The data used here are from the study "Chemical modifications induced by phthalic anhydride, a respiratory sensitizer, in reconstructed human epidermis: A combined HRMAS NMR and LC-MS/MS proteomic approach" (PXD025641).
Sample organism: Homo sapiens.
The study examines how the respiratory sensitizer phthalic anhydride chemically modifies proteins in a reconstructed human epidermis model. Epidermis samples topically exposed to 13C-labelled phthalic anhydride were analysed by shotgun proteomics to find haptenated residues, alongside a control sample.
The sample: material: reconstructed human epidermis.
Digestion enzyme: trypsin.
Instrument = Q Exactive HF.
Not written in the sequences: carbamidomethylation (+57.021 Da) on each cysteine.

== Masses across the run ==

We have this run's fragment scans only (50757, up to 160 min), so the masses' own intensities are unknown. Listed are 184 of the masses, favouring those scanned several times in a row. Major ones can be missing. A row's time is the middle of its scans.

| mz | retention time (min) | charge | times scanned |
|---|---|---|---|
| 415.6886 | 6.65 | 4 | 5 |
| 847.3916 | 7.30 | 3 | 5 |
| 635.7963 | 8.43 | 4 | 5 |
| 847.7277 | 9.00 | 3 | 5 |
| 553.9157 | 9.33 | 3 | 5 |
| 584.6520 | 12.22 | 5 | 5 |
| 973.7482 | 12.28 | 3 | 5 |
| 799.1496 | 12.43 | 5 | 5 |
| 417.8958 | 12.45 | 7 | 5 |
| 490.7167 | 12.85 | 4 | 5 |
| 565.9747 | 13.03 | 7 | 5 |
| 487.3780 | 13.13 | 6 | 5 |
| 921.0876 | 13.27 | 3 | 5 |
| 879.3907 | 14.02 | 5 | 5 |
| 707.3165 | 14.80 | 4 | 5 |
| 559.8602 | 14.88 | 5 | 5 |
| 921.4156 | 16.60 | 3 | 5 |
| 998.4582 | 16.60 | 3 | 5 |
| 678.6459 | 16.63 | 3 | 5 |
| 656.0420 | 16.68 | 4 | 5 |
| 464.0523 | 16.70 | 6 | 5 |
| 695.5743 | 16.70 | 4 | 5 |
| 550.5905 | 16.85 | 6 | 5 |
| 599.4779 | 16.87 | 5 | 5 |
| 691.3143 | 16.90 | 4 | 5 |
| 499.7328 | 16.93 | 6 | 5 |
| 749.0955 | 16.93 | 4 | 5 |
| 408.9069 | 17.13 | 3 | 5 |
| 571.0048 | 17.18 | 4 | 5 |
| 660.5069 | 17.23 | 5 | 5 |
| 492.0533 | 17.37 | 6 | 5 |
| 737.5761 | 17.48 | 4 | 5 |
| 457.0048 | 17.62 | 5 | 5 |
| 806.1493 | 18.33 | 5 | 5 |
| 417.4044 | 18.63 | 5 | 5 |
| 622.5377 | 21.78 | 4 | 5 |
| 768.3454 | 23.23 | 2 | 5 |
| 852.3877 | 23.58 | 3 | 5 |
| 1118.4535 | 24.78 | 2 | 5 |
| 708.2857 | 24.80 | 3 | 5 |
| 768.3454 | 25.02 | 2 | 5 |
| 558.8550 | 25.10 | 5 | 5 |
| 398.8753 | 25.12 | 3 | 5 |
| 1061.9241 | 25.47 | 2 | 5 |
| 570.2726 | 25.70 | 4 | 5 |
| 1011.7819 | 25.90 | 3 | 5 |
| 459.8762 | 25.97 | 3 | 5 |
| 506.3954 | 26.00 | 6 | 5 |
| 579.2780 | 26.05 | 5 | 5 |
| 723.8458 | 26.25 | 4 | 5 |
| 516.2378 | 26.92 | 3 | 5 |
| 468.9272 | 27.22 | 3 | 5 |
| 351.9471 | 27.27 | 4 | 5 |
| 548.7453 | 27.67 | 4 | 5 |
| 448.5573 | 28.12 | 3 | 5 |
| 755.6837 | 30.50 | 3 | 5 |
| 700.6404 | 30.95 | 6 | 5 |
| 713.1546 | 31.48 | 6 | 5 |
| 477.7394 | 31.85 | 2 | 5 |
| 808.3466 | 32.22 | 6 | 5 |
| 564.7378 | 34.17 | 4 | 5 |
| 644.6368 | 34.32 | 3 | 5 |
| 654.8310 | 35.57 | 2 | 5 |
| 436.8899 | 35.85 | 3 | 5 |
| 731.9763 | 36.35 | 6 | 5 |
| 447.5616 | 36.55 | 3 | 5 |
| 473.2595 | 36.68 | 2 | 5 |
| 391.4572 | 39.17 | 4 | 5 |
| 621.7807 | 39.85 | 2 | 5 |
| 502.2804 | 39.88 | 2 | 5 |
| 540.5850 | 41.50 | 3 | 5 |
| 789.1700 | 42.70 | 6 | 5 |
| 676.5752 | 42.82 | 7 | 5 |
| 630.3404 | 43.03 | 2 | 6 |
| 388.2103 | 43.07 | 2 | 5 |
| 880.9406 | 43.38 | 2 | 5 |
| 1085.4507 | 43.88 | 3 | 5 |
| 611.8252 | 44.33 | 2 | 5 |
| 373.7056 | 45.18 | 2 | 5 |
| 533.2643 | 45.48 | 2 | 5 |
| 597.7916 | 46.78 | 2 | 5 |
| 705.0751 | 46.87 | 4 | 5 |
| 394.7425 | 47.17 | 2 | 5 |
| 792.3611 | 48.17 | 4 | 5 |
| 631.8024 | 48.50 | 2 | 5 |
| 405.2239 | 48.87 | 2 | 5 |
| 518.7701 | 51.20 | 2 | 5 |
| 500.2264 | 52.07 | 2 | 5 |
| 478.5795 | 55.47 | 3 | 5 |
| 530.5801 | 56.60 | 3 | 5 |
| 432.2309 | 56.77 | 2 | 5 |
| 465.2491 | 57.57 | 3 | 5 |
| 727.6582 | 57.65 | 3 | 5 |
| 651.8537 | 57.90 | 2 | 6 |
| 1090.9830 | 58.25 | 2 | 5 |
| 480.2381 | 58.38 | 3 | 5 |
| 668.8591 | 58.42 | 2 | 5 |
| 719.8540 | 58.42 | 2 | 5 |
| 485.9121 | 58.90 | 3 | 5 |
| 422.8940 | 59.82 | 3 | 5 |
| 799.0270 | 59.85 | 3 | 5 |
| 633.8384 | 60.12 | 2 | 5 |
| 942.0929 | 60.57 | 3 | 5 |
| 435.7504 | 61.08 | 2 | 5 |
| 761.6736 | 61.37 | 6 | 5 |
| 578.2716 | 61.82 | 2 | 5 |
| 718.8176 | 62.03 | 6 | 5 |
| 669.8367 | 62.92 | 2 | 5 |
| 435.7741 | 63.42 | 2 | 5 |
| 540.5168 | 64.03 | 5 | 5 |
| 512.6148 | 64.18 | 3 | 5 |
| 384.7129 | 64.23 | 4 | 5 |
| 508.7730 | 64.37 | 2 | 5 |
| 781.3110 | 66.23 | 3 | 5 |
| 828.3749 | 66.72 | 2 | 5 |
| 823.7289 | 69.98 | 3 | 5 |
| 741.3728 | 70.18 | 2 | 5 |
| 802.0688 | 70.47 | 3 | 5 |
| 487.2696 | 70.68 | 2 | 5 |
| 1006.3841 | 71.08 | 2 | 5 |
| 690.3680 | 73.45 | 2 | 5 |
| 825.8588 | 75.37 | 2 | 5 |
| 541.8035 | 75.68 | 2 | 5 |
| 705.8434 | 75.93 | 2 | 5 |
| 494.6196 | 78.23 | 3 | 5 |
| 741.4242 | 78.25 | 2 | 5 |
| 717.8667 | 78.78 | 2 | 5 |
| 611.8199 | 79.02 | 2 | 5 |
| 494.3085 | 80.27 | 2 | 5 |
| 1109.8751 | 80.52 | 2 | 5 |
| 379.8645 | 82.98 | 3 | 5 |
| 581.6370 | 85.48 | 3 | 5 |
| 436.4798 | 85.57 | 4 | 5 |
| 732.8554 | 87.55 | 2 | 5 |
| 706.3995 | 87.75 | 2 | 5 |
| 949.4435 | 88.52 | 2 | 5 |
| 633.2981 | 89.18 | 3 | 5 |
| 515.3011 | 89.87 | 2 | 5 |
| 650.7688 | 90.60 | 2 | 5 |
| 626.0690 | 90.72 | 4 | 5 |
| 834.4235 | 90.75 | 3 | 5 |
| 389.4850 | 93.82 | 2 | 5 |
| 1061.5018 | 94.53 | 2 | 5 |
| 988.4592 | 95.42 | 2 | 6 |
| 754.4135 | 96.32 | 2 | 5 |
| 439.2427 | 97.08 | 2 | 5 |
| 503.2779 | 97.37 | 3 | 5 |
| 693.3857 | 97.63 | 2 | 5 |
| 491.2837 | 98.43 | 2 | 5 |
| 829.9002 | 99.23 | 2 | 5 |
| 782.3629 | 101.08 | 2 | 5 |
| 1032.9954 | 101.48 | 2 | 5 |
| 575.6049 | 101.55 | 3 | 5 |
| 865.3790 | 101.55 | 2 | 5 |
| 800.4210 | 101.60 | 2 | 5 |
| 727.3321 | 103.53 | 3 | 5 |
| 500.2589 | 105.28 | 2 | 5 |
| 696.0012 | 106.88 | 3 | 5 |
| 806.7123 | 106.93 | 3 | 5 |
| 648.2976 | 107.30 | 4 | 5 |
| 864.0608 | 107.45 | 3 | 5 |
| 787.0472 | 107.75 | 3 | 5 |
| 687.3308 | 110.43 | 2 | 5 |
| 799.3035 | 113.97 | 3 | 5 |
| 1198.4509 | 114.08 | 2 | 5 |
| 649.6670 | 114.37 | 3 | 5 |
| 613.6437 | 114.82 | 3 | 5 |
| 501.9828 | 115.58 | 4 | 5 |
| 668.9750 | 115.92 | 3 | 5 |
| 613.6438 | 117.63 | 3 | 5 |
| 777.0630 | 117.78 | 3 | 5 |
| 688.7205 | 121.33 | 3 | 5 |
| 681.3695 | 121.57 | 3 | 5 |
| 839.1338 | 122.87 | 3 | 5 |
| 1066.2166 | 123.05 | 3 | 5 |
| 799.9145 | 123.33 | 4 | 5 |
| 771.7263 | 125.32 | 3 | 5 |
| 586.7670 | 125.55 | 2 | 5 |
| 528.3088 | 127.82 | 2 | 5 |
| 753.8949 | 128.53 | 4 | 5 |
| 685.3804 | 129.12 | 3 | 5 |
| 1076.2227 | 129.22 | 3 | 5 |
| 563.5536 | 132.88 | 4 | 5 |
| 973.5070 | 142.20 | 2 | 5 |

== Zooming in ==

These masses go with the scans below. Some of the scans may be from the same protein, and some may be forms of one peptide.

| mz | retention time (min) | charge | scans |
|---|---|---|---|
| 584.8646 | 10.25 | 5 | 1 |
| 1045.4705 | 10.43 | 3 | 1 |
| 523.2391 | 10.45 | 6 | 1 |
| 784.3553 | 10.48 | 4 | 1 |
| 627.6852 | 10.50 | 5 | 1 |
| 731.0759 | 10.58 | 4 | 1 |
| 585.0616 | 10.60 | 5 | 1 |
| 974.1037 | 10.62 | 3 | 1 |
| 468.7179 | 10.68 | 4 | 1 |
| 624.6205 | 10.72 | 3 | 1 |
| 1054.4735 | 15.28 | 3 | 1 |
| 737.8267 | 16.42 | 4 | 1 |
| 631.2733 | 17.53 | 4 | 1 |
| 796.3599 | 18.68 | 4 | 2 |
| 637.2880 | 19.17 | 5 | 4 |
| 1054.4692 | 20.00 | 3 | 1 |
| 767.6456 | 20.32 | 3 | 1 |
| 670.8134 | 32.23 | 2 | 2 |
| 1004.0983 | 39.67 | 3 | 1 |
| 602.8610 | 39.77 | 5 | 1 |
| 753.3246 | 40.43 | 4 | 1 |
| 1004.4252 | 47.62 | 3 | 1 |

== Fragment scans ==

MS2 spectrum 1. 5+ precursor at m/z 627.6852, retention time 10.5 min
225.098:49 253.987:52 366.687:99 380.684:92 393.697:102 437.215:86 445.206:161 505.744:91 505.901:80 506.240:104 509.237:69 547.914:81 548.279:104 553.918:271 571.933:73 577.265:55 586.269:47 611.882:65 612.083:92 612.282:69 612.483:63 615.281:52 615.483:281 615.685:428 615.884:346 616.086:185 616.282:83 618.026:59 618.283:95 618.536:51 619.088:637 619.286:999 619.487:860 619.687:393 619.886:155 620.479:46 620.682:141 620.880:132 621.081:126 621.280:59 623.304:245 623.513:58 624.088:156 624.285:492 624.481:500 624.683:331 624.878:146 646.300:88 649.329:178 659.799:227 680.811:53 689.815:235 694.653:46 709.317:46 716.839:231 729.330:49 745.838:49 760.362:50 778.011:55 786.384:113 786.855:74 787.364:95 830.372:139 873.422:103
Fragment annotation: 380.684 (b7^2), 393.697 (y7^2), 437.215 (y8^2), 445.206 (b8^2), 505.744 (y9^2), 505.901 (y14^3), 506.240 (y14^3 M+1), 509.237 (b9^2), 548.279 (y5), 553.918 (y16^3), 586.269 (b16^3), 615.281 (b17^3), 616.282 (y28^5), 623.304 (b6), 624.088 (p-H2O^5), 624.285 (p-NH3^5), 624.481 (p-NH3^5 M+1), 624.683 (p-NH3^5 M+2), 646.300 (y12^2), 649.329 (y6), 659.799 (b12^2), 680.811 (y13-H2O^2), 689.815 (y13^2), 729.330 (b13-H2O^2), 760.362 (b7), 786.384 (y7), 786.855 (y15^2), 787.364 (y15^2 M+1), 830.372 (y16^2), 873.422 (y8)
Assignment: GRQGSHHEQSVDR[+0.9840]SGHSGSHHSHTTSQGR
Conf.: 85%
Other possibilities: GRQGSHHEQSVDRSGHSGSHHSHTTSQGR picked at isotope +1 (5%)
The 1 Da shift has two readings: isotope or deamidation.
From: Filaggrin (FLG, P20930)

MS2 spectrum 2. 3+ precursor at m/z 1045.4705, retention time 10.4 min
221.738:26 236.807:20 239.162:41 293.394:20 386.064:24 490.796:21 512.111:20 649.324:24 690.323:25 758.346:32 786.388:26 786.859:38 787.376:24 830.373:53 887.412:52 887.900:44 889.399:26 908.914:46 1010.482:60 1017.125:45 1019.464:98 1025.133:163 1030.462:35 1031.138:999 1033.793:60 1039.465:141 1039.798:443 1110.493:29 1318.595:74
Fragment annotation: 649.324 (y6), 758.346 (y14^2), 786.388 (y7), 786.859 (y15^2), 830.373 (y16^2), 889.399 (b8), 1010.482 (y9), 1039.465 (p-NH3^3), 1039.798 (p-NH3^3 M+1), 1318.595 (b12)
Assignment: GRQGSHHEQSVDRSGHSGSHHSHTTSQGR picked at isotope +1
Conf.: 65%
Other possibilities: GRQGSHHEQ[+0.9840]SVDRSGHSGSHHSHTTSQGR (20%); something unlisted (15%)
The 1 Da shift has two readings: isotope or deamidation.
From: Filaggrin (FLG, P20930)

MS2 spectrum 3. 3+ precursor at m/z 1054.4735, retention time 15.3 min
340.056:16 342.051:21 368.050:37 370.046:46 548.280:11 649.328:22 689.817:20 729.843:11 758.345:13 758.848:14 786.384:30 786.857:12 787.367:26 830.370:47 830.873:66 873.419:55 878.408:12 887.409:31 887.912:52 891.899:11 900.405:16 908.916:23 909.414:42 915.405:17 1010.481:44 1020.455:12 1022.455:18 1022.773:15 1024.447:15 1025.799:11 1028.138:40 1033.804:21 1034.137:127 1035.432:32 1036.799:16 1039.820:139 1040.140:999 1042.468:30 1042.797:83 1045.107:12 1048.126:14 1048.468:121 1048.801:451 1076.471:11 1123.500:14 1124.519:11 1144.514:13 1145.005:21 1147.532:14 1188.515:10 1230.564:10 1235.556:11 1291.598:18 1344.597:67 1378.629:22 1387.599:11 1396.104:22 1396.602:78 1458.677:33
Fragment annotation: no ion series assigned
Assignment: no confident match

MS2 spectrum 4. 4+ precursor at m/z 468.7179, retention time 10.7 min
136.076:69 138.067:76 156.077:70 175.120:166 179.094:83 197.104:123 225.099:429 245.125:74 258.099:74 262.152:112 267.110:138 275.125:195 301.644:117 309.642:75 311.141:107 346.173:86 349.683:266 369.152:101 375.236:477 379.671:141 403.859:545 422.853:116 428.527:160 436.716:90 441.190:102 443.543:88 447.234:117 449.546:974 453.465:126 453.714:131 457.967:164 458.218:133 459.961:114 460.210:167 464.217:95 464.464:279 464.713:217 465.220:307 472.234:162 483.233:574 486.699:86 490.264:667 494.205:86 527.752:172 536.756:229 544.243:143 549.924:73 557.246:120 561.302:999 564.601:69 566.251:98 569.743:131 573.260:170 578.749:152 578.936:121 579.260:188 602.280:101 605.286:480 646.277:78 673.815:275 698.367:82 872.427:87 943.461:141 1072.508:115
Fragment annotation: 175.120 (y1), 197.104 (a2), 225.099 (b2), 245.125 (y2-NH3), 262.152 (y2), 267.110 (internal HE), 275.125 (internal HH), 349.683 (y6^2), 369.152 (b4), 375.236 (y3), 403.859 (y11^3), 436.716 (y8^2), 449.546 (y12^3), 464.217 (p-H2O^4), 464.464 (p-NH3^4), 464.713 (p-NH3^4 M+1), 472.234 (y9^2), 490.264 (y4), 527.752 (y10-H2O^2), 536.756 (y10^2), 544.243 (b10^2), 549.924 (y15^3), 561.302 (y5), 578.749 (b11-H2O^2), 578.936 (y16^3), 605.286 (y11^2), 646.277 (b6-NH3), 673.815 (y12^2), 698.367 (y6), 872.427 (y8), 943.461 (y9), 1072.508 (y10)
Assignment: HSGSR[+0.9840]HHEASSHADISR
Conf.: 90%
From: Filaggrin (FLG, P20930)

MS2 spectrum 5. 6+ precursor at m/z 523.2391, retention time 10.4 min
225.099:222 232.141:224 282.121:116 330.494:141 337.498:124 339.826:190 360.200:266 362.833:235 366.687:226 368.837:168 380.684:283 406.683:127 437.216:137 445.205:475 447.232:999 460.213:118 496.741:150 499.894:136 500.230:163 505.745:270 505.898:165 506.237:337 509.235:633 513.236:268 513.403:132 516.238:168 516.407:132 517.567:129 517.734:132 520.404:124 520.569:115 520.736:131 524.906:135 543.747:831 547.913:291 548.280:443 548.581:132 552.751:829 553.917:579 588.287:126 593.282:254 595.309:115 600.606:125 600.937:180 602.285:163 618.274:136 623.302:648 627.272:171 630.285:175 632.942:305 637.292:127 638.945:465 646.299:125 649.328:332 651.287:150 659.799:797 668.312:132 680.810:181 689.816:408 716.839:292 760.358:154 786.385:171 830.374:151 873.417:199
The same neutral mass as scan 1, at another charge and at about the same time. The peaks in common include scan 1's y8, y8^2, y9^2, y12^2, y13^2, y14^3, y16^2 and y16^3.
Fragment annotation: 225.099 (internal SH), 232.141 (y2), 282.121 (internal GSH), 337.498 (y9^3), 339.826 (b9^3), 360.200 (y3), 368.837 (b10^3), 380.684 (b7^2), 437.216 (y8^2), 445.205 (b8^2), 447.232 (y4), 460.213 (y13^3), 496.741 (y9-H2O^2), 500.230 (b9-H2O^2), 505.745 (y9^2), 505.898 (y14^3), 509.235 (b9^2), 520.404 (p-NH3^6), 520.569 (p-NH3^6 M+1), 520.736 (p-NH3^6 M+2), 524.906 (y15^3), 543.747 (b10-H2O^2), 548.280 (y5), 552.751 (b10^2), 553.917 (y16^3), 593.282 (b11-H2O^2), 595.309 (a6), 602.285 (b11^2), 623.302 (b6), 637.292 (y12-H2O^2), 646.299 (y12^2), 649.328 (y6), 651.287 (b12-NH3^2), 659.799 (b12^2), 680.810 (y13-H2O^2), 689.816 (y13^2), 760.358 (b7), 786.385 (y7), 830.374 (y16^2), 873.417 (y8)
Assignment: GRQGSHHEQSVDR[+0.9840]SGHSGSHHSHTTSQGR
Conf.: 90%
From: Filaggrin (FLG, P20930)

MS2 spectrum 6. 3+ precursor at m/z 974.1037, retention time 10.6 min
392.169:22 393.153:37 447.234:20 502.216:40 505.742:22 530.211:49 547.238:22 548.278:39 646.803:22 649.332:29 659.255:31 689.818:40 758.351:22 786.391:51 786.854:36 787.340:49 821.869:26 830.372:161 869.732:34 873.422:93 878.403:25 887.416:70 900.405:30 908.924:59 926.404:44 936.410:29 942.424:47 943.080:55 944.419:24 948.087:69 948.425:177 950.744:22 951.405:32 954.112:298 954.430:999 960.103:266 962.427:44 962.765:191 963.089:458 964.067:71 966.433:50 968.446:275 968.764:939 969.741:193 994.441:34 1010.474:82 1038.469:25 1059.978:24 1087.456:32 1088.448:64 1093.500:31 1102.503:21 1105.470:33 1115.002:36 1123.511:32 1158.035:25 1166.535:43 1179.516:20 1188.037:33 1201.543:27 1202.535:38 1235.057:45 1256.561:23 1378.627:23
Relative to scan 1, the neutral mass is about 214.10 Da lighter. The peaks in common include scan 1's y5, y6, y7, y8, y9^2, y13^2, y15^2 and y16^2.
Fragment annotation: 392.169 (b4-H2O), 393.153 (b4-NH3), 447.234 (y4), 505.742 (y9^2), 530.211 (b5-NH3), 547.238 (b5), 548.278 (y5), 649.332 (y6), 659.255 (b6-NH3), 689.818 (y13^2), 758.351 (y14^2), 786.391 (y7), 786.854 (y15^2), 821.869 (y16-NH3^2), 830.372 (y16^2), 873.422 (y8), 1010.474 (y9), 1087.456 (b10-H2O), 1088.448 (b10-NH3), 1105.470 (b10), 1378.627 (y13)
Assignment: QGSHHEQSVDRSGHSGSHHSHTTSQGR
Conf.: 90%
From: Filaggrin (FLG, P20930)

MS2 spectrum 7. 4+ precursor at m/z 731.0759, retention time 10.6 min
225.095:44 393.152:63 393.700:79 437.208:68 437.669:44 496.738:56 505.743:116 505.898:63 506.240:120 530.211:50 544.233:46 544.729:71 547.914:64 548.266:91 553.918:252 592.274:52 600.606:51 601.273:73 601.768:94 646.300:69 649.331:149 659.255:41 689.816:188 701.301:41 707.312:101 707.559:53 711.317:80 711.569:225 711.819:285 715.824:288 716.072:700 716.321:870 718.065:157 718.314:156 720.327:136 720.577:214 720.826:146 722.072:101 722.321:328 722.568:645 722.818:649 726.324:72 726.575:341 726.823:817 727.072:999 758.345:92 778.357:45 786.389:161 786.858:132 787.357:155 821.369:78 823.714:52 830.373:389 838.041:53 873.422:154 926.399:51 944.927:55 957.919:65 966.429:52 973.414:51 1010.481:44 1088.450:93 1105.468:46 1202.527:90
Fragment annotation: 393.152 (b4-NH3), 393.700 (y7^2), 437.208 (y8^2), 496.738 (y9-H2O^2), 505.743 (y9^2), 505.898 (y14^3), 530.211 (b5-NH3), 544.233 (b15^3), 544.729 (b10-NH3^2), 553.918 (y16^3), 646.300 (y12^2), 649.331 (y6), 659.255 (b6-NH3), 689.816 (y13^2), 726.575 (p-H2O^4), 726.823 (p-NH3^4), 727.072 (p-NH3^4 M+1), 758.345 (y14^2), 786.389 (y7), 786.858 (y15^2), 787.357 (y15^2 M+1), 821.369 (y16-H2O^2), 830.373 (y16^2), 838.041 (y23^3), 873.422 (y8), 957.919 (y18-NH3^2), 966.429 (y18^2), 973.414 (b9-NH3), 1010.481 (y9), 1088.450 (b10-NH3), 1105.468 (b10)
Assignment: QGSHHEQSVDR[+0.9840]SGHSGSHHSHTTSQGR
Conf.: 40%
Other possibilities: something unlisted (60%)
From: Filaggrin (FLG, P20930), if the peptide is right

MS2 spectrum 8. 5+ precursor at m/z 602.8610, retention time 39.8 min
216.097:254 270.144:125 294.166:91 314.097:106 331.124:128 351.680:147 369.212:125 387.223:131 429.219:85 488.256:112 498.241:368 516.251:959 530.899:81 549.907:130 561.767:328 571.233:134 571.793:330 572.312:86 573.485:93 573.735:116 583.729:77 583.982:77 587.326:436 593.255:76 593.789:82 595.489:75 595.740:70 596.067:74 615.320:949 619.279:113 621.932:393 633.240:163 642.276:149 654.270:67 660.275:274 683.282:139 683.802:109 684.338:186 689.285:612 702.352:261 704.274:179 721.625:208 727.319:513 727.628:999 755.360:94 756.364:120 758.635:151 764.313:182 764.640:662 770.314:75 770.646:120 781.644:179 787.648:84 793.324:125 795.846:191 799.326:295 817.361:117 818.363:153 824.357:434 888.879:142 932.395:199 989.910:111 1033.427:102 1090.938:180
Fragment annotation: 216.097 (internal SQ), 331.124 (internal SQD), 351.680 (b7^2), 429.219 (b4), 488.256 (a5), 498.241 (b5-H2O), 516.251 (b5), 530.899 (y14^3), 549.907 (y15^3), 561.767 (y10^2), 587.326 (a6), 615.320 (b6), 619.279 (y11^2), 621.932 (y17^3), 660.275 (y18^3), 683.802 (y12^2), 684.338 (b7-H2O), 689.285 (y19^3), 702.352 (b7), 727.319 (y13^2), 727.628 (y20^3), 770.314 (y21^3), 770.646 (y21^3 M+1), 795.846 (y14^2), 799.326 (y22^3), 824.357 (y15^2), 888.879 (y16^2), 932.395 (y17^2), 989.910 (y18^2), 1033.427 (y19^2), 1090.938 (y20^2)
Assignment: RQGSSVSQDSDSEGHSEDSERWSGSASR
Conf.: 99%
From: Filaggrin (FLG, P20930)

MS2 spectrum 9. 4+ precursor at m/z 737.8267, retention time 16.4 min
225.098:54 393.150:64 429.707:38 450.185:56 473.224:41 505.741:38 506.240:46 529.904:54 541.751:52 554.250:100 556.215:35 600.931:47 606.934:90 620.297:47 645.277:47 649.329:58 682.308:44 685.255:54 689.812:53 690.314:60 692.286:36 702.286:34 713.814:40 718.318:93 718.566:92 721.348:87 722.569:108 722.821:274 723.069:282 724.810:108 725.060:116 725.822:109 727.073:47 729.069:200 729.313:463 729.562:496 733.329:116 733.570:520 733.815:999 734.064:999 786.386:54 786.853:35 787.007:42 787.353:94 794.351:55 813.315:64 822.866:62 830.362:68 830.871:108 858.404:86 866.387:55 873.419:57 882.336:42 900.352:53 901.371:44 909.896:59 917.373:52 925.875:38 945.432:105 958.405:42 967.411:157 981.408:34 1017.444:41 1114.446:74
Fragment annotation: 393.150 (b4-NH3), 505.741 (y9^2), 506.240 (y9^2 M+1), 645.277 (b11^2), 649.329 (y6), 689.812 (y13^2), 690.314 (y13^2 M+1), 733.329 (p-H2O^4), 733.570 (p-NH3^4), 733.815 (p-NH3^4 M+1), 734.064 (p-NH3^4 M+2), 786.386 (y7), 786.853 (y15^2), 830.362 (y16^2), 830.871 (y16^2 M+1), 873.419 (y8), 901.371 (b17^2)
Assignment: QGSHHEQS[+27.9949]VDRSGHSGSHHSHTTSQGR
Conf.: 20%
Other possibilities: QGSHHEQSVDRS[+27.9949]GHSGSHHSHTTSQGR (5%); something unlisted (75%)
These differ only in where the modification sits.
From: Filaggrin (FLG, P20930), if the peptide is right

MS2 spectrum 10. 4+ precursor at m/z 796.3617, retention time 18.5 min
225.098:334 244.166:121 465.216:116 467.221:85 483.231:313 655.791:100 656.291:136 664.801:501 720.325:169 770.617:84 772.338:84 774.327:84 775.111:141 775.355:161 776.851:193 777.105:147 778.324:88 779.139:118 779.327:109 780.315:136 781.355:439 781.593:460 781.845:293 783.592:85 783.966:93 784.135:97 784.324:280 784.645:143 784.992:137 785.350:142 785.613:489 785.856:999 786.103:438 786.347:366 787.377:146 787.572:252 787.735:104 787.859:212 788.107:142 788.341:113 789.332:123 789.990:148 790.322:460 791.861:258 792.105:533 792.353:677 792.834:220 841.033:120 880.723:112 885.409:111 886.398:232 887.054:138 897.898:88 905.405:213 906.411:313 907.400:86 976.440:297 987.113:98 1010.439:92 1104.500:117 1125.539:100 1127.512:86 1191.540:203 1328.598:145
Fragment annotation: 225.098 (b2), 655.791 (b12^2), 656.291 (y13-NH3^2), 664.801 (y13^2), 720.325 (y7), 781.355 (b7-H2O), 905.405 (y9), 906.411 (y9 M+1), 976.440 (y10), 1104.500 (y11), 1191.540 (y12), 1328.598 (y13)
Assignment: HSGSRHHEASSHADISRHSQAGQGQSEGSR picked at isotope +2
Conf.: 75%
Other possibilities: HSGSRHHEASSHADISRHSQ[+0.9840]AGQGQSEGSR picked at isotope +1 (10%)
The 1 Da shift has two readings: isotope or deamidation.
From: Filaggrin (FLG, P20930)

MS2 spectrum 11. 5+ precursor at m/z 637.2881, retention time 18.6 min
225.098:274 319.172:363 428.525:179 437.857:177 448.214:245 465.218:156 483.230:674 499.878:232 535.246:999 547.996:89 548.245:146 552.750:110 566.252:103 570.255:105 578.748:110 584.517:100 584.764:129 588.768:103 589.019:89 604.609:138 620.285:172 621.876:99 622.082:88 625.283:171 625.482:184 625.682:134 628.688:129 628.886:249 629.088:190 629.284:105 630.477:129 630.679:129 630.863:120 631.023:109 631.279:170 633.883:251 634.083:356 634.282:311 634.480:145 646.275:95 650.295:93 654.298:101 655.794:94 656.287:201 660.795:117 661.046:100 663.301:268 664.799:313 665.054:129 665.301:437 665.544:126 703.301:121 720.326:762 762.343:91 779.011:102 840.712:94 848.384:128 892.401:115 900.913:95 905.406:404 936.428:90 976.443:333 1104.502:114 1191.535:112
Fragment annotation: 225.098 (b2), 319.172 (y3), 448.214 (y4), 535.246 (y5), 552.750 (y11^2), 566.252 (b16^3), 578.748 (b11-NH3^2), 646.275 (y6-NH3), 655.794 (b12^2), 656.287 (y13-NH3^2), 663.301 (y6), 664.799 (y13^2), 665.301 (y13^2 M+1), 703.301 (y7-NH3), 720.326 (y7), 848.384 (y8), 905.406 (y9), 976.443 (y10), 1104.502 (y11), 1191.535 (y12)
Assignment: HSGSRHHEASSHADISRHSQAGQGQSEGSR picked at isotope +2
Conf.: 70%
Other possibilities: HSGSRHHEASSHADISRHSQ[+0.9840]AGQGQSEGSR picked at isotope +1 (20%)
The 1 Da shift has two readings: isotope or deamidation.
From: Filaggrin (FLG, P20930)

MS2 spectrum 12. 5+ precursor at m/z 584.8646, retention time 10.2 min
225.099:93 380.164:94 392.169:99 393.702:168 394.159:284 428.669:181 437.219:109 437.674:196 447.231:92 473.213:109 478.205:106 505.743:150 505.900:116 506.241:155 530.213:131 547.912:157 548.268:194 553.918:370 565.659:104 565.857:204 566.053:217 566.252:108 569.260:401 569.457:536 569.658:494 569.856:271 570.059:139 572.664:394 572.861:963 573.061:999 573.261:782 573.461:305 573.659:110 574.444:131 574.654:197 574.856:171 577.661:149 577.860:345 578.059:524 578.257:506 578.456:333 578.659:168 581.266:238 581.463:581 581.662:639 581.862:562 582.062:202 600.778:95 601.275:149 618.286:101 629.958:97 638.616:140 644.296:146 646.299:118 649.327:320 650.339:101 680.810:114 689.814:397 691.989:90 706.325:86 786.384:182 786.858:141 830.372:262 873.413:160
Same neutral mass as scan 6, at another charge and at about the same time. Shared peaks include that scan's y4, y6, y7, y8, y9^2, y13^2, y15^2 and y16^2.
Fragment annotation: 392.169 (b4-H2O), 393.702 (y7^2), 394.159 (b7-NH3^2), 437.219 (y8^2), 437.674 (b8-NH3^2), 447.231 (y4), 505.743 (y9^2), 505.900 (y14^3), 506.241 (y9^2 M+1), 530.213 (b5-NH3), 553.918 (y16^3), 581.266 (p-H2O^5), 581.463 (p-NH3^5), 581.662 (p-NH3^5 M+1), 581.862 (p-NH3^5 M+2), 582.062 (p-NH3^5 M+3), 644.296 (y18^3), 646.299 (y12^2), 649.327 (y6), 680.810 (y13-H2O^2), 689.814 (y13^2), 706.325 (y20^3), 786.384 (y7), 786.858 (y15^2), 830.372 (y16^2), 873.413 (y8)
Assignment: QGSHHEQSVDRSGHSGSHHSHTTSQGR
Conf.: 99%
From: Filaggrin (FLG, P20930)

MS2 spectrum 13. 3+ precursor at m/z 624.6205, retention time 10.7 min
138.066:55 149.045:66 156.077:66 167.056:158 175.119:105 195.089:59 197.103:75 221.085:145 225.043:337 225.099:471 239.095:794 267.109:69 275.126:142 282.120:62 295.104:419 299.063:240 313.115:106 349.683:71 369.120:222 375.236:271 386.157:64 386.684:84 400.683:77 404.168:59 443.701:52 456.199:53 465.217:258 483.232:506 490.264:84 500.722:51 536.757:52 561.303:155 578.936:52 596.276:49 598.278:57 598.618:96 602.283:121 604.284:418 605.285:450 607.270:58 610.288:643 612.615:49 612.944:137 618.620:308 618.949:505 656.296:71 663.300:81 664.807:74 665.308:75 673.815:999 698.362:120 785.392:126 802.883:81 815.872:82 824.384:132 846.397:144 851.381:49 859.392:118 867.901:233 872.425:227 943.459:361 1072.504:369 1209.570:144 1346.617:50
Same neutral mass as scan 4, at another charge and at about the same time. The peaks in common include scan 4's y6^2, y8, y9, y10, y10^2, y11^2, y12^2 and y16^3.
Fragment annotation: 175.119 (y1), 197.103 (a2), 225.099 (b2), 267.109 (internal HE), 275.126 (internal HH), 282.120 (b3), 349.683 (y6^2), 375.236 (y3), 386.157 (internal HHE-H2O), 400.683 (b7^2), 404.168 (internal HHE), 456.199 (b8-H2O^2), 490.264 (y4), 500.722 (b9^2), 536.757 (y10^2), 561.303 (y5), 578.936 (y16^3), 596.276 (y11-H2O^2), 605.285 (y11^2), 618.620 (p-H2O^3), 618.949 (p-NH3^3), 663.300 (b6), 664.807 (y12-H2O^2), 665.308 (y12-NH3^2), 673.815 (y12^2), 698.362 (y6), 785.392 (y7), 815.872 (y15-NH3^2), 824.384 (y15^2), 859.392 (y16-NH3^2), 867.901 (y16^2), 872.425 (y8), 943.459 (y9), 1072.504 (y10), 1209.570 (y11), 1346.617 (y12)
Assignment: HSGSR[+0.9840]HHEASSHADISR
Conf.: 90%
From: Filaggrin (FLG, P20930)

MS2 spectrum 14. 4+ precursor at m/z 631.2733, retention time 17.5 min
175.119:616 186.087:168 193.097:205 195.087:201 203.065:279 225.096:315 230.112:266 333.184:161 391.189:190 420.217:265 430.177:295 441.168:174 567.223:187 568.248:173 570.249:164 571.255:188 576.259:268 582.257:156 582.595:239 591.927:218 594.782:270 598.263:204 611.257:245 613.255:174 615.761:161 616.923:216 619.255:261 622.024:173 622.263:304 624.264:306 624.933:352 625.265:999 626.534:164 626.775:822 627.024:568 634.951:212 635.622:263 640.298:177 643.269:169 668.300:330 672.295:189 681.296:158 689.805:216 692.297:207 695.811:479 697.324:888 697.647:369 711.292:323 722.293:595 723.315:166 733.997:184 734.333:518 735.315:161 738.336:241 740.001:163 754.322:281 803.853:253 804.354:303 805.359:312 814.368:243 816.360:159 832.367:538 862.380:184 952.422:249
Fragment annotation: 175.119 (y1), 391.189 (y3), 430.177 (y7^2), 594.782 (b11^2), 626.775 (p-H2O^4), 627.024 (p-NH3^4), 695.811 (b13^2), 711.292 (b20^3), 722.293 (y6), 803.853 (b15^2), 804.354 (b15^2 M+1), 832.367 (b16^2)
Assignment: SRRQGSSVSQDSDSEGHSEDSER
Conf.: 80%
Other possibilities: something unlisted (20%)
From: Filaggrin (FLG, P20930), if the peptide is right

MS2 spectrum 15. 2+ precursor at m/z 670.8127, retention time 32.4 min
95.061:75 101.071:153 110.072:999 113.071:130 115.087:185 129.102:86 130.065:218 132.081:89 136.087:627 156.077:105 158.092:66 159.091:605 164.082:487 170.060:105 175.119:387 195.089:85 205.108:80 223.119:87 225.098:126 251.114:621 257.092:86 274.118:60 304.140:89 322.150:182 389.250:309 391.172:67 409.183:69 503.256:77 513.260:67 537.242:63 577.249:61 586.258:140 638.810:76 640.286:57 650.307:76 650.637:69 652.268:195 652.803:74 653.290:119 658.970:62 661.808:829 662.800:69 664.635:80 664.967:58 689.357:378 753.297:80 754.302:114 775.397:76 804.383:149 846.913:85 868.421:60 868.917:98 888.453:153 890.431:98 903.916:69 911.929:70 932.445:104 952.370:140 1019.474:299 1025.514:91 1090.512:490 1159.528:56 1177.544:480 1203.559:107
Fragment annotation: 101.071 (Q immonium), 110.072 (H immonium), 136.087 (a1), 158.092 (y1-NH3), 164.082 (b1), 175.119 (y1), 223.119 (a2), 251.114 (b2), 304.140 (b3-H2O), 322.150 (b3), 389.250 (y3), 391.172 (b4-H2O), 409.183 (b4), 537.242 (b5), 652.268 (b6), 661.808 (p-H2O^2), 689.357 (y6), 804.383 (y7), 932.445 (y8), 952.370 (b9), 1019.474 (y9), 1090.512 (y10), 1159.528 (y11-H2O), 1177.544 (y11)
Assignment: [+26.0157]-HSASQDGQDTIR
Conf.: 80%
Other possibilities: something unlisted (20%)
From: Filaggrin (FLG, P20930), if the peptide is right

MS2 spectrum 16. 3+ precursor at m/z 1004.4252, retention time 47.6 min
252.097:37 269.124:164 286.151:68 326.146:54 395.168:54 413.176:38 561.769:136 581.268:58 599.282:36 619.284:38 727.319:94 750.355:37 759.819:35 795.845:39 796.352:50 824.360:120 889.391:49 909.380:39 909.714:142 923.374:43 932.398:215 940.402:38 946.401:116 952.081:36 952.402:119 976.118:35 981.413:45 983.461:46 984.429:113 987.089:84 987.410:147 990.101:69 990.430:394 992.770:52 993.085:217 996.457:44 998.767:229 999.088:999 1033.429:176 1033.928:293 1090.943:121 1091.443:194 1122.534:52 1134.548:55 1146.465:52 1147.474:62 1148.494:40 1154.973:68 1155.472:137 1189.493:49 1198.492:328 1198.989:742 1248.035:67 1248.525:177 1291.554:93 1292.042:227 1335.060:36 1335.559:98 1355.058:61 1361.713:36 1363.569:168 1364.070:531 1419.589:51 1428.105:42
Against scan 8, this peptide measures about 0.99 Da heavier. Shared peaks include scan 8's y10^2, y11^2, y13^2, y14^2, y15^2, y17^2, y19^2 and y20^2.
Fragment annotation: 269.124 (b2-NH3), 286.151 (b2), 326.146 (b3-NH3), 413.176 (b4-NH3), 561.769 (y10^2), 599.282 (b6-NH3), 619.284 (y11^2), 727.319 (y13^2), 750.355 (y7), 795.845 (y14^2), 796.352 (y14^2 M+1), 824.360 (y15^2), 909.380 (y26^3), 932.398 (y17^2), 981.413 (y18-NH3^2), 998.767 (p-NH3^3), 1033.429 (y19^2), 1033.928 (y19^2 M+1), 1090.943 (y20^2), 1091.443 (y20^2 M+1), 1122.534 (y10), 1146.465 (y21-NH3^2), 1148.494 (b11), 1154.973 (y21^2), 1155.472 (y21^2 M+1), 1189.493 (y22-H2O^2), 1198.492 (y22^2), 1198.989 (y22^2 M+1), 1248.035 (y23^2), 1291.554 (y24^2), 1335.060 (y25^2), 1335.559 (y25^2 M+1), 1355.058 (y26-NH3^2), 1363.569 (y26^2), 1364.070 (y26^2 M+1)
Assignment: R[+0.9840]QGSSVSQDSDSEGHSEDSERWSGSASR
Conf.: 99%
From: Filaggrin (FLG, P20930)

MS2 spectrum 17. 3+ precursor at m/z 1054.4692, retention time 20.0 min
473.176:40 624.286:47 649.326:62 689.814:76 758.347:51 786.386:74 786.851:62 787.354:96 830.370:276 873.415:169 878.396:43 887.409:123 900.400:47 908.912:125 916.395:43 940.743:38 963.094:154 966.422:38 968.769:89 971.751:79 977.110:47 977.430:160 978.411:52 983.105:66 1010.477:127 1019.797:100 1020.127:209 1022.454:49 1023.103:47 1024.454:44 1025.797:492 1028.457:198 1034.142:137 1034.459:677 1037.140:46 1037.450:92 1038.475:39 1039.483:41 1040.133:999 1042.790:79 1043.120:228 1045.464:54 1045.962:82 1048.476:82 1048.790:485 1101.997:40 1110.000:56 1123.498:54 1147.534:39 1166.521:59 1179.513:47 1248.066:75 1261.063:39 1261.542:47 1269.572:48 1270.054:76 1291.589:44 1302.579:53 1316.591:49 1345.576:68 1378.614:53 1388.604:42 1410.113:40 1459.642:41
Fragment annotation: no ion series assigned
Assignment: unassigned

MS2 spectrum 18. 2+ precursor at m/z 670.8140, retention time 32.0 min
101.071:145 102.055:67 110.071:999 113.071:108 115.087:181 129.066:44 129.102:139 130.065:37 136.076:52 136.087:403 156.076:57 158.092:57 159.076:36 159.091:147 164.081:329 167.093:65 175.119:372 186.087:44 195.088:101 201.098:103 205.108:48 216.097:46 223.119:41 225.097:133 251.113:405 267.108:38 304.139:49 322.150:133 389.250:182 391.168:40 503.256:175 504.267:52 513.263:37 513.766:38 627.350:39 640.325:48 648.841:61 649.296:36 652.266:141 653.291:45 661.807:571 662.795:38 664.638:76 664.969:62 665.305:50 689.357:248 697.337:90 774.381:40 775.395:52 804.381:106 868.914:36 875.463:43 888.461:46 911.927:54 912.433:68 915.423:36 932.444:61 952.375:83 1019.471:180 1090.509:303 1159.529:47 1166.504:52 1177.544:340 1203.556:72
Fragment annotation: 101.071 (Q immonium), 110.071 (H immonium), 136.087 (a1), 158.092 (y1-NH3), 159.076 (internal SA), 164.081 (b1), 175.119 (y1), 186.087 (internal GQ), 216.097 (internal SQ), 223.119 (a2), 251.113 (b2), 304.139 (b3-H2O), 322.150 (b3), 389.250 (y3), 391.168 (b4-H2O), 652.266 (b6), 661.807 (p-H2O^2), 689.357 (y6), 804.381 (y7), 932.444 (y8), 952.375 (b9), 1019.471 (y9), 1090.509 (y10), 1159.529 (y11-H2O), 1166.504 (b11), 1177.544 (y11)
Assignment: [+26.0157]-HSASQDGQDTIR
Conf.: 75%
Other possibilities: something unlisted (25%)
From: Filaggrin (FLG, P20930), if the peptide is right

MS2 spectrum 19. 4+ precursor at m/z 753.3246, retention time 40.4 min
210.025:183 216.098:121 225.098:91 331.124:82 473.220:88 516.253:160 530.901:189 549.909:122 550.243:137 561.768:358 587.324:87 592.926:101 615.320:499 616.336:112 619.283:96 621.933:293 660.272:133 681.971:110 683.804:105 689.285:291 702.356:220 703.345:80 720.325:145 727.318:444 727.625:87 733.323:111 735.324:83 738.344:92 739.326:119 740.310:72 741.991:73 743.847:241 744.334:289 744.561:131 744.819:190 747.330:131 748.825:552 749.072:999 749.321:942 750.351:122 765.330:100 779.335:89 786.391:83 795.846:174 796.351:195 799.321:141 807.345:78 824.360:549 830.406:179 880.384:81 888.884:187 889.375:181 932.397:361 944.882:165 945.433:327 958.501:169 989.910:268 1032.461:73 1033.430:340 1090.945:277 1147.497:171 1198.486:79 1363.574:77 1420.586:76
The same neutral mass as scan 8, at another charge. The peaks in common include that scan's y17^3, y18^2, y18^3, y19^2, y19^3, y20^2, y20^3 and y22^3.
Fragment annotation: 216.098 (internal SQ), 225.098 (internal HS), 331.124 (internal SQD), 473.220 (b9^2), 516.253 (b5), 530.901 (y14^3), 549.909 (y15^3), 550.243 (y15^3 M+1), 561.768 (y10^2), 587.324 (a6), 592.926 (y16^3), 615.320 (b6), 619.283 (y11^2), 621.933 (y17^3), 660.272 (y18^3), 683.804 (y12^2), 689.285 (y19^3), 702.356 (b7), 727.318 (y13^2), 727.625 (y20^3), 733.323 (y7-NH3), 748.825 (p-H2O^4), 749.072 (p-NH3^4), 749.321 (p-NH3^4 M+1), 750.351 (y7), 779.335 (b15^2), 795.846 (y14^2), 796.351 (y14^2 M+1), 799.321 (y22^3), 824.360 (y15^2), 830.406 (b8), 888.884 (y16^2), 932.397 (y17^2), 944.882 (b18^2), 945.433 (b9), 989.910 (y18^2), 1032.461 (b10), 1033.430 (y19^2), 1090.945 (y20^2), 1147.497 (b11), 1198.486 (y22^2), 1363.574 (b13), 1420.586 (b14)
Assignment: RQGSSVSQDSDSEGHSEDSERWSGSASR
Conf.: 99%
From: Filaggrin (FLG, P20930)

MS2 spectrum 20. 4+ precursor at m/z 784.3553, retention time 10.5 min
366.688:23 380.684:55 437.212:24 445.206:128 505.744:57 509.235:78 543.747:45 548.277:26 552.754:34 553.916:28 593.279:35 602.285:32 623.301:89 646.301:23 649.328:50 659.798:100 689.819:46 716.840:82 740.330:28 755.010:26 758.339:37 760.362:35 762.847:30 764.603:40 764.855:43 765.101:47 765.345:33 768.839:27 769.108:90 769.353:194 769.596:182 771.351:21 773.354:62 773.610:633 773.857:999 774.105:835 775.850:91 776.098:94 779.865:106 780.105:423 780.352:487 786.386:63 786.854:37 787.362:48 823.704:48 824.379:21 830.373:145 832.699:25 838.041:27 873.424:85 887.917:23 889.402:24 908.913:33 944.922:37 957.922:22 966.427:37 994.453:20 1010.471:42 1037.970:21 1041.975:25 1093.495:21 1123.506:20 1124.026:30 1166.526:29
The same neutral mass as scan 5, at another charge and at about the same time. Recurring here: that scan's y7, y8, y8^2, y9^2, y12^2, y13^2, y16^2 and y16^3.
Fragment annotation: 380.684 (b7^2), 437.212 (y8^2), 445.206 (b8^2), 505.744 (y9^2), 509.235 (b9^2), 543.747 (b10-H2O^2), 548.277 (y5), 552.754 (b10^2), 553.916 (y16^3), 593.279 (b11-H2O^2), 602.285 (b11^2), 623.301 (b6), 646.301 (y12^2), 649.328 (y6), 659.798 (b12^2), 689.819 (y13^2), 758.339 (y14^2), 760.362 (b7), 769.353 (y7-NH3), 780.105 (p-NH3^4), 780.352 (p-NH3^4 M+1), 786.386 (y7), 786.854 (y15^2), 787.362 (y15^2 M+1), 830.373 (y16^2), 838.041 (y23^3), 873.424 (y8), 889.402 (b8), 908.913 (y17^2), 957.922 (y18-NH3^2), 966.427 (y18^2), 1010.471 (y9), 1123.506 (y21^2)
Assignment: GRQGSHHEQSVDR[+0.9840]SGHSGSHHSHTTSQGR
Conf.: 90%
From: Filaggrin (FLG, P20930)

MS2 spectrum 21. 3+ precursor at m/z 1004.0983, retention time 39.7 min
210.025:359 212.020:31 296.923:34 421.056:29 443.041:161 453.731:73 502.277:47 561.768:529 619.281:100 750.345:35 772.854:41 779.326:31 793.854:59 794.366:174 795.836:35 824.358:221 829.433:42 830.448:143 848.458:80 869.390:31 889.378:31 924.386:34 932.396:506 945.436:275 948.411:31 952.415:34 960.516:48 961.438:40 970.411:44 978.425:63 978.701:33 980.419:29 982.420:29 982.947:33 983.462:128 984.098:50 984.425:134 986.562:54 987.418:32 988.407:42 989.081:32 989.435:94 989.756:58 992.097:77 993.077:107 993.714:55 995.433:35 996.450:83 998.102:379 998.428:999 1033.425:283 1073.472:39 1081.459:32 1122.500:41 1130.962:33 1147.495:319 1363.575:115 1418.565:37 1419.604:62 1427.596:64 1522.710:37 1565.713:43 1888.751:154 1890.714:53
Same neutral mass as scan 19, at another charge. Shared peaks include scan 19's b15^2, y7, y10^2, y11^2, y14^2, y15^2, y17^2 and y19^2.
Fragment annotation: 453.731 (y8^2), 561.768 (y10^2), 619.281 (y11^2), 750.345 (y7), 779.326 (b15^2), 795.836 (y14^2), 824.358 (y15^2), 932.396 (y17^2), 945.436 (b9), 988.407 (b19^2), 998.102 (p-H2O^3), 998.428 (p-NH3^3), 1033.425 (y19^2), 1130.962 (b21^2), 1147.495 (b11), 1363.575 (b13), 1418.565 (b27^2), 1427.596 (y27^2), 1888.751 (b18)
Assignment: RQGSSVSQDSDSEGHSEDSERWSGSASR
Conf.: 90%
From: Filaggrin (FLG, P20930)

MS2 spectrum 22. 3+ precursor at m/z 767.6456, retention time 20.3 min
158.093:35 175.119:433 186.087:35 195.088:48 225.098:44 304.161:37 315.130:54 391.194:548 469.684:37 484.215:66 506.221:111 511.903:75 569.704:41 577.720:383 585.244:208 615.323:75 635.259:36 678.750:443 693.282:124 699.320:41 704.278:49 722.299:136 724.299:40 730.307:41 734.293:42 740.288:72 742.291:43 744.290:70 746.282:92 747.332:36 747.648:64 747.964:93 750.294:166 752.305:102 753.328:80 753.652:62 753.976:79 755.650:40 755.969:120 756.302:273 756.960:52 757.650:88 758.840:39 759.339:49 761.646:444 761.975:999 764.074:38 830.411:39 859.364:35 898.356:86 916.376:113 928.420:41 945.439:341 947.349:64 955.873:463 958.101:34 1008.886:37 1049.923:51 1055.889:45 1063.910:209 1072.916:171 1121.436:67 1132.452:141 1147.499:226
Relative to scan 19, the neutral mass is about 709.35 Da lighter. Shared peaks include scan 19's b6, b8 and b9. Shifted by that mass, divided by the ion's charge: scan 19's y19^2 to 678.750 (y12^2 here).
Fragment annotation: 158.093 (y1-NH3), 175.119 (y1), 186.087 (internal QG), 195.088 (internal GH), 225.098 (internal HS), 304.161 (y2), 391.194 (y3), 506.221 (y4), 585.244 (b11^2), 615.323 (b6), 635.259 (y5), 678.750 (y12^2), 693.282 (b13^2), 722.299 (y6), 761.646 (p-H2O^3), 761.975 (p-NH3^3), 830.411 (b8), 898.356 (b17^2), 916.376 (y8), 928.420 (b9-NH3), 945.439 (b9), 955.873 (b18^2), 1008.886 (y19^2), 1063.910 (b20^2), 1072.916 (y20^2), 1132.452 (y10)
Assignment: RQGSSVSQDSDSEGHSEDSER + a sodium ion in place of a proton (+21.982 Da) (site open)
Conf.: 90%
From: Filaggrin (FLG, P20930)

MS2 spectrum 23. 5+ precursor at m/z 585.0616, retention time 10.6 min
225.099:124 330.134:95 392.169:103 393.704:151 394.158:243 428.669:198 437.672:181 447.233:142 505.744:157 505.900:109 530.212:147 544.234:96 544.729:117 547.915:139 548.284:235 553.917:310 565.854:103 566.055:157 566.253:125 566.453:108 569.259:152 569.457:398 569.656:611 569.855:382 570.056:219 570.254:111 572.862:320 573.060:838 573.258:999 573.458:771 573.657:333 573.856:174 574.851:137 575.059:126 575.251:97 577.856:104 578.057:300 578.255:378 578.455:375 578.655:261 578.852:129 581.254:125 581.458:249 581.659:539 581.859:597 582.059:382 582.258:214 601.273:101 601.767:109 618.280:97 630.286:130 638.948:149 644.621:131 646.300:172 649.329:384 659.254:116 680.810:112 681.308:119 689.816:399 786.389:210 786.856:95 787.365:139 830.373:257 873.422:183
Fragment annotation: 330.134 (b6-NH3^2), 392.169 (b4-H2O), 394.158 (b7-NH3^2), 447.233 (y4), 505.744 (y9^2), 505.900 (y14^3), 530.212 (b5-NH3), 544.234 (b15^3), 544.729 (b10-NH3^2), 548.284 (y5), 553.917 (y16^3), 581.458 (p-H2O^5), 581.659 (p-NH3^5), 581.859 (p-NH3^5 M+1), 582.059 (p-NH3^5 M+2), 582.258 (p-NH3^5 M+3), 644.621 (y18^3), 646.300 (y12^2), 649.329 (y6), 659.254 (b6-NH3), 680.810 (y13-H2O^2), 681.308 (y13-NH3^2), 689.816 (y13^2), 786.389 (y7), 786.856 (y15^2), 787.365 (y15^2 M+1), 830.373 (y16^2), 873.422 (y8)
Assignment: QGSHHEQSVDR[+0.9840]SGHSGSHHSHTTSQGR
Conf.: 25%
Other possibilities: QGSHHEQSVDRSGHSGSHHSHTTSQGR picked at isotope +1 (5%); something unlisted (70%)
The 1 Da shift has two readings: isotope or deamidation.
From: Filaggrin (FLG, P20930), if the peptide is right

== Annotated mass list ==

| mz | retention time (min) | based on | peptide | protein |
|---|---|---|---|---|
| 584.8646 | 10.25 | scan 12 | QGSHHEQSVDRSGHSGSHHSHTTSQGR | FLG |
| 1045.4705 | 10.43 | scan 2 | GRQGSHHEQSVDRSGHSGSHHSHTTSQGR picked at isotope +1 (uncertain) | FLG |
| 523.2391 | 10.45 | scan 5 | GRQGSHHEQSVDR[+0.9840]SGHSGSHHSHTTSQGR | FLG |
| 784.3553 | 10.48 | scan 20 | GRQGSHHEQSVDR[+0.9840]SGHSGSHHSHTTSQGR | FLG |
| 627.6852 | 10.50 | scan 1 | GRQGSHHEQSVDR[+0.9840]SGHSGSHHSHTTSQGR | FLG |
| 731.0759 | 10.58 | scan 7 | QGSHHEQSVDR[+0.9840]SGHSGSHHSHTTSQGR (only a guess) | FLG, if the peptide is right |
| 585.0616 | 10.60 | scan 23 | QGSHHEQSVDR[+0.9840]SGHSGSHHSHTTSQGR (only a guess) | FLG, if the peptide is right |
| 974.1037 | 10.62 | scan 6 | QGSHHEQSVDRSGHSGSHHSHTTSQGR | FLG |
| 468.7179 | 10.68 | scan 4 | HSGSR[+0.9840]HHEASSHADISR | FLG |
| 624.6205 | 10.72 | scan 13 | HSGSR[+0.9840]HHEASSHADISR | FLG |
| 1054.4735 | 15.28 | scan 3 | not assigned | - |
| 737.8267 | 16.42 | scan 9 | QGSHHEQS[+27.9949]VDRSGHSGSHHSHTTSQGR (only a guess) | FLG, if the peptide is right |
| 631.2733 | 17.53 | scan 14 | SRRQGSSVSQDSDSEGHSEDSER (uncertain) | FLG, if the peptide is right |
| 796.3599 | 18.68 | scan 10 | HSGSRHHEASSHADISRHSQAGQGQSEGSR picked at isotope +2 (uncertain) | FLG |
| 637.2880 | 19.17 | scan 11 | HSGSRHHEASSHADISRHSQAGQGQSEGSR picked at isotope +2 (uncertain) | FLG |
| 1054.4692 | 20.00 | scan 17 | not assigned | - |
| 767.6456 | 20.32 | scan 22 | RQGSSVSQDSDSEGHSEDSER, carrying a sodium ion in place of a proton (+21.982 Da) at an undetermined site | FLG |
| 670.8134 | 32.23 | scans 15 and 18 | [+26.0157]-HSASQDGQDTIR (uncertain) | FLG, if the peptide is right |
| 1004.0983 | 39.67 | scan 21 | RQGSSVSQDSDSEGHSEDSERWSGSASR | FLG |
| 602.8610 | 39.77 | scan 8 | RQGSSVSQDSDSEGHSEDSERWSGSASR | FLG |
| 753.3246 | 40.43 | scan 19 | RQGSSVSQDSDSEGHSEDSERWSGSASR | FLG |
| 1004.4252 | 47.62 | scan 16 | R[+0.9840]QGSSVSQDSDSEGHSEDSERWSGSASR | FLG |

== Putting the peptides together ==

- Scans 1, 2, 4, 5, 6, 8, 10, 11, 12, 13, 16, 19, 20, 21 and 22: 6 peptides of Filaggrin (FLG, P20930). These scans cover residues 851-879, 908-937 and 941-968 of its 4061 residues. Scans 7, 9, 14, 15, 18 and 23 may belong here too.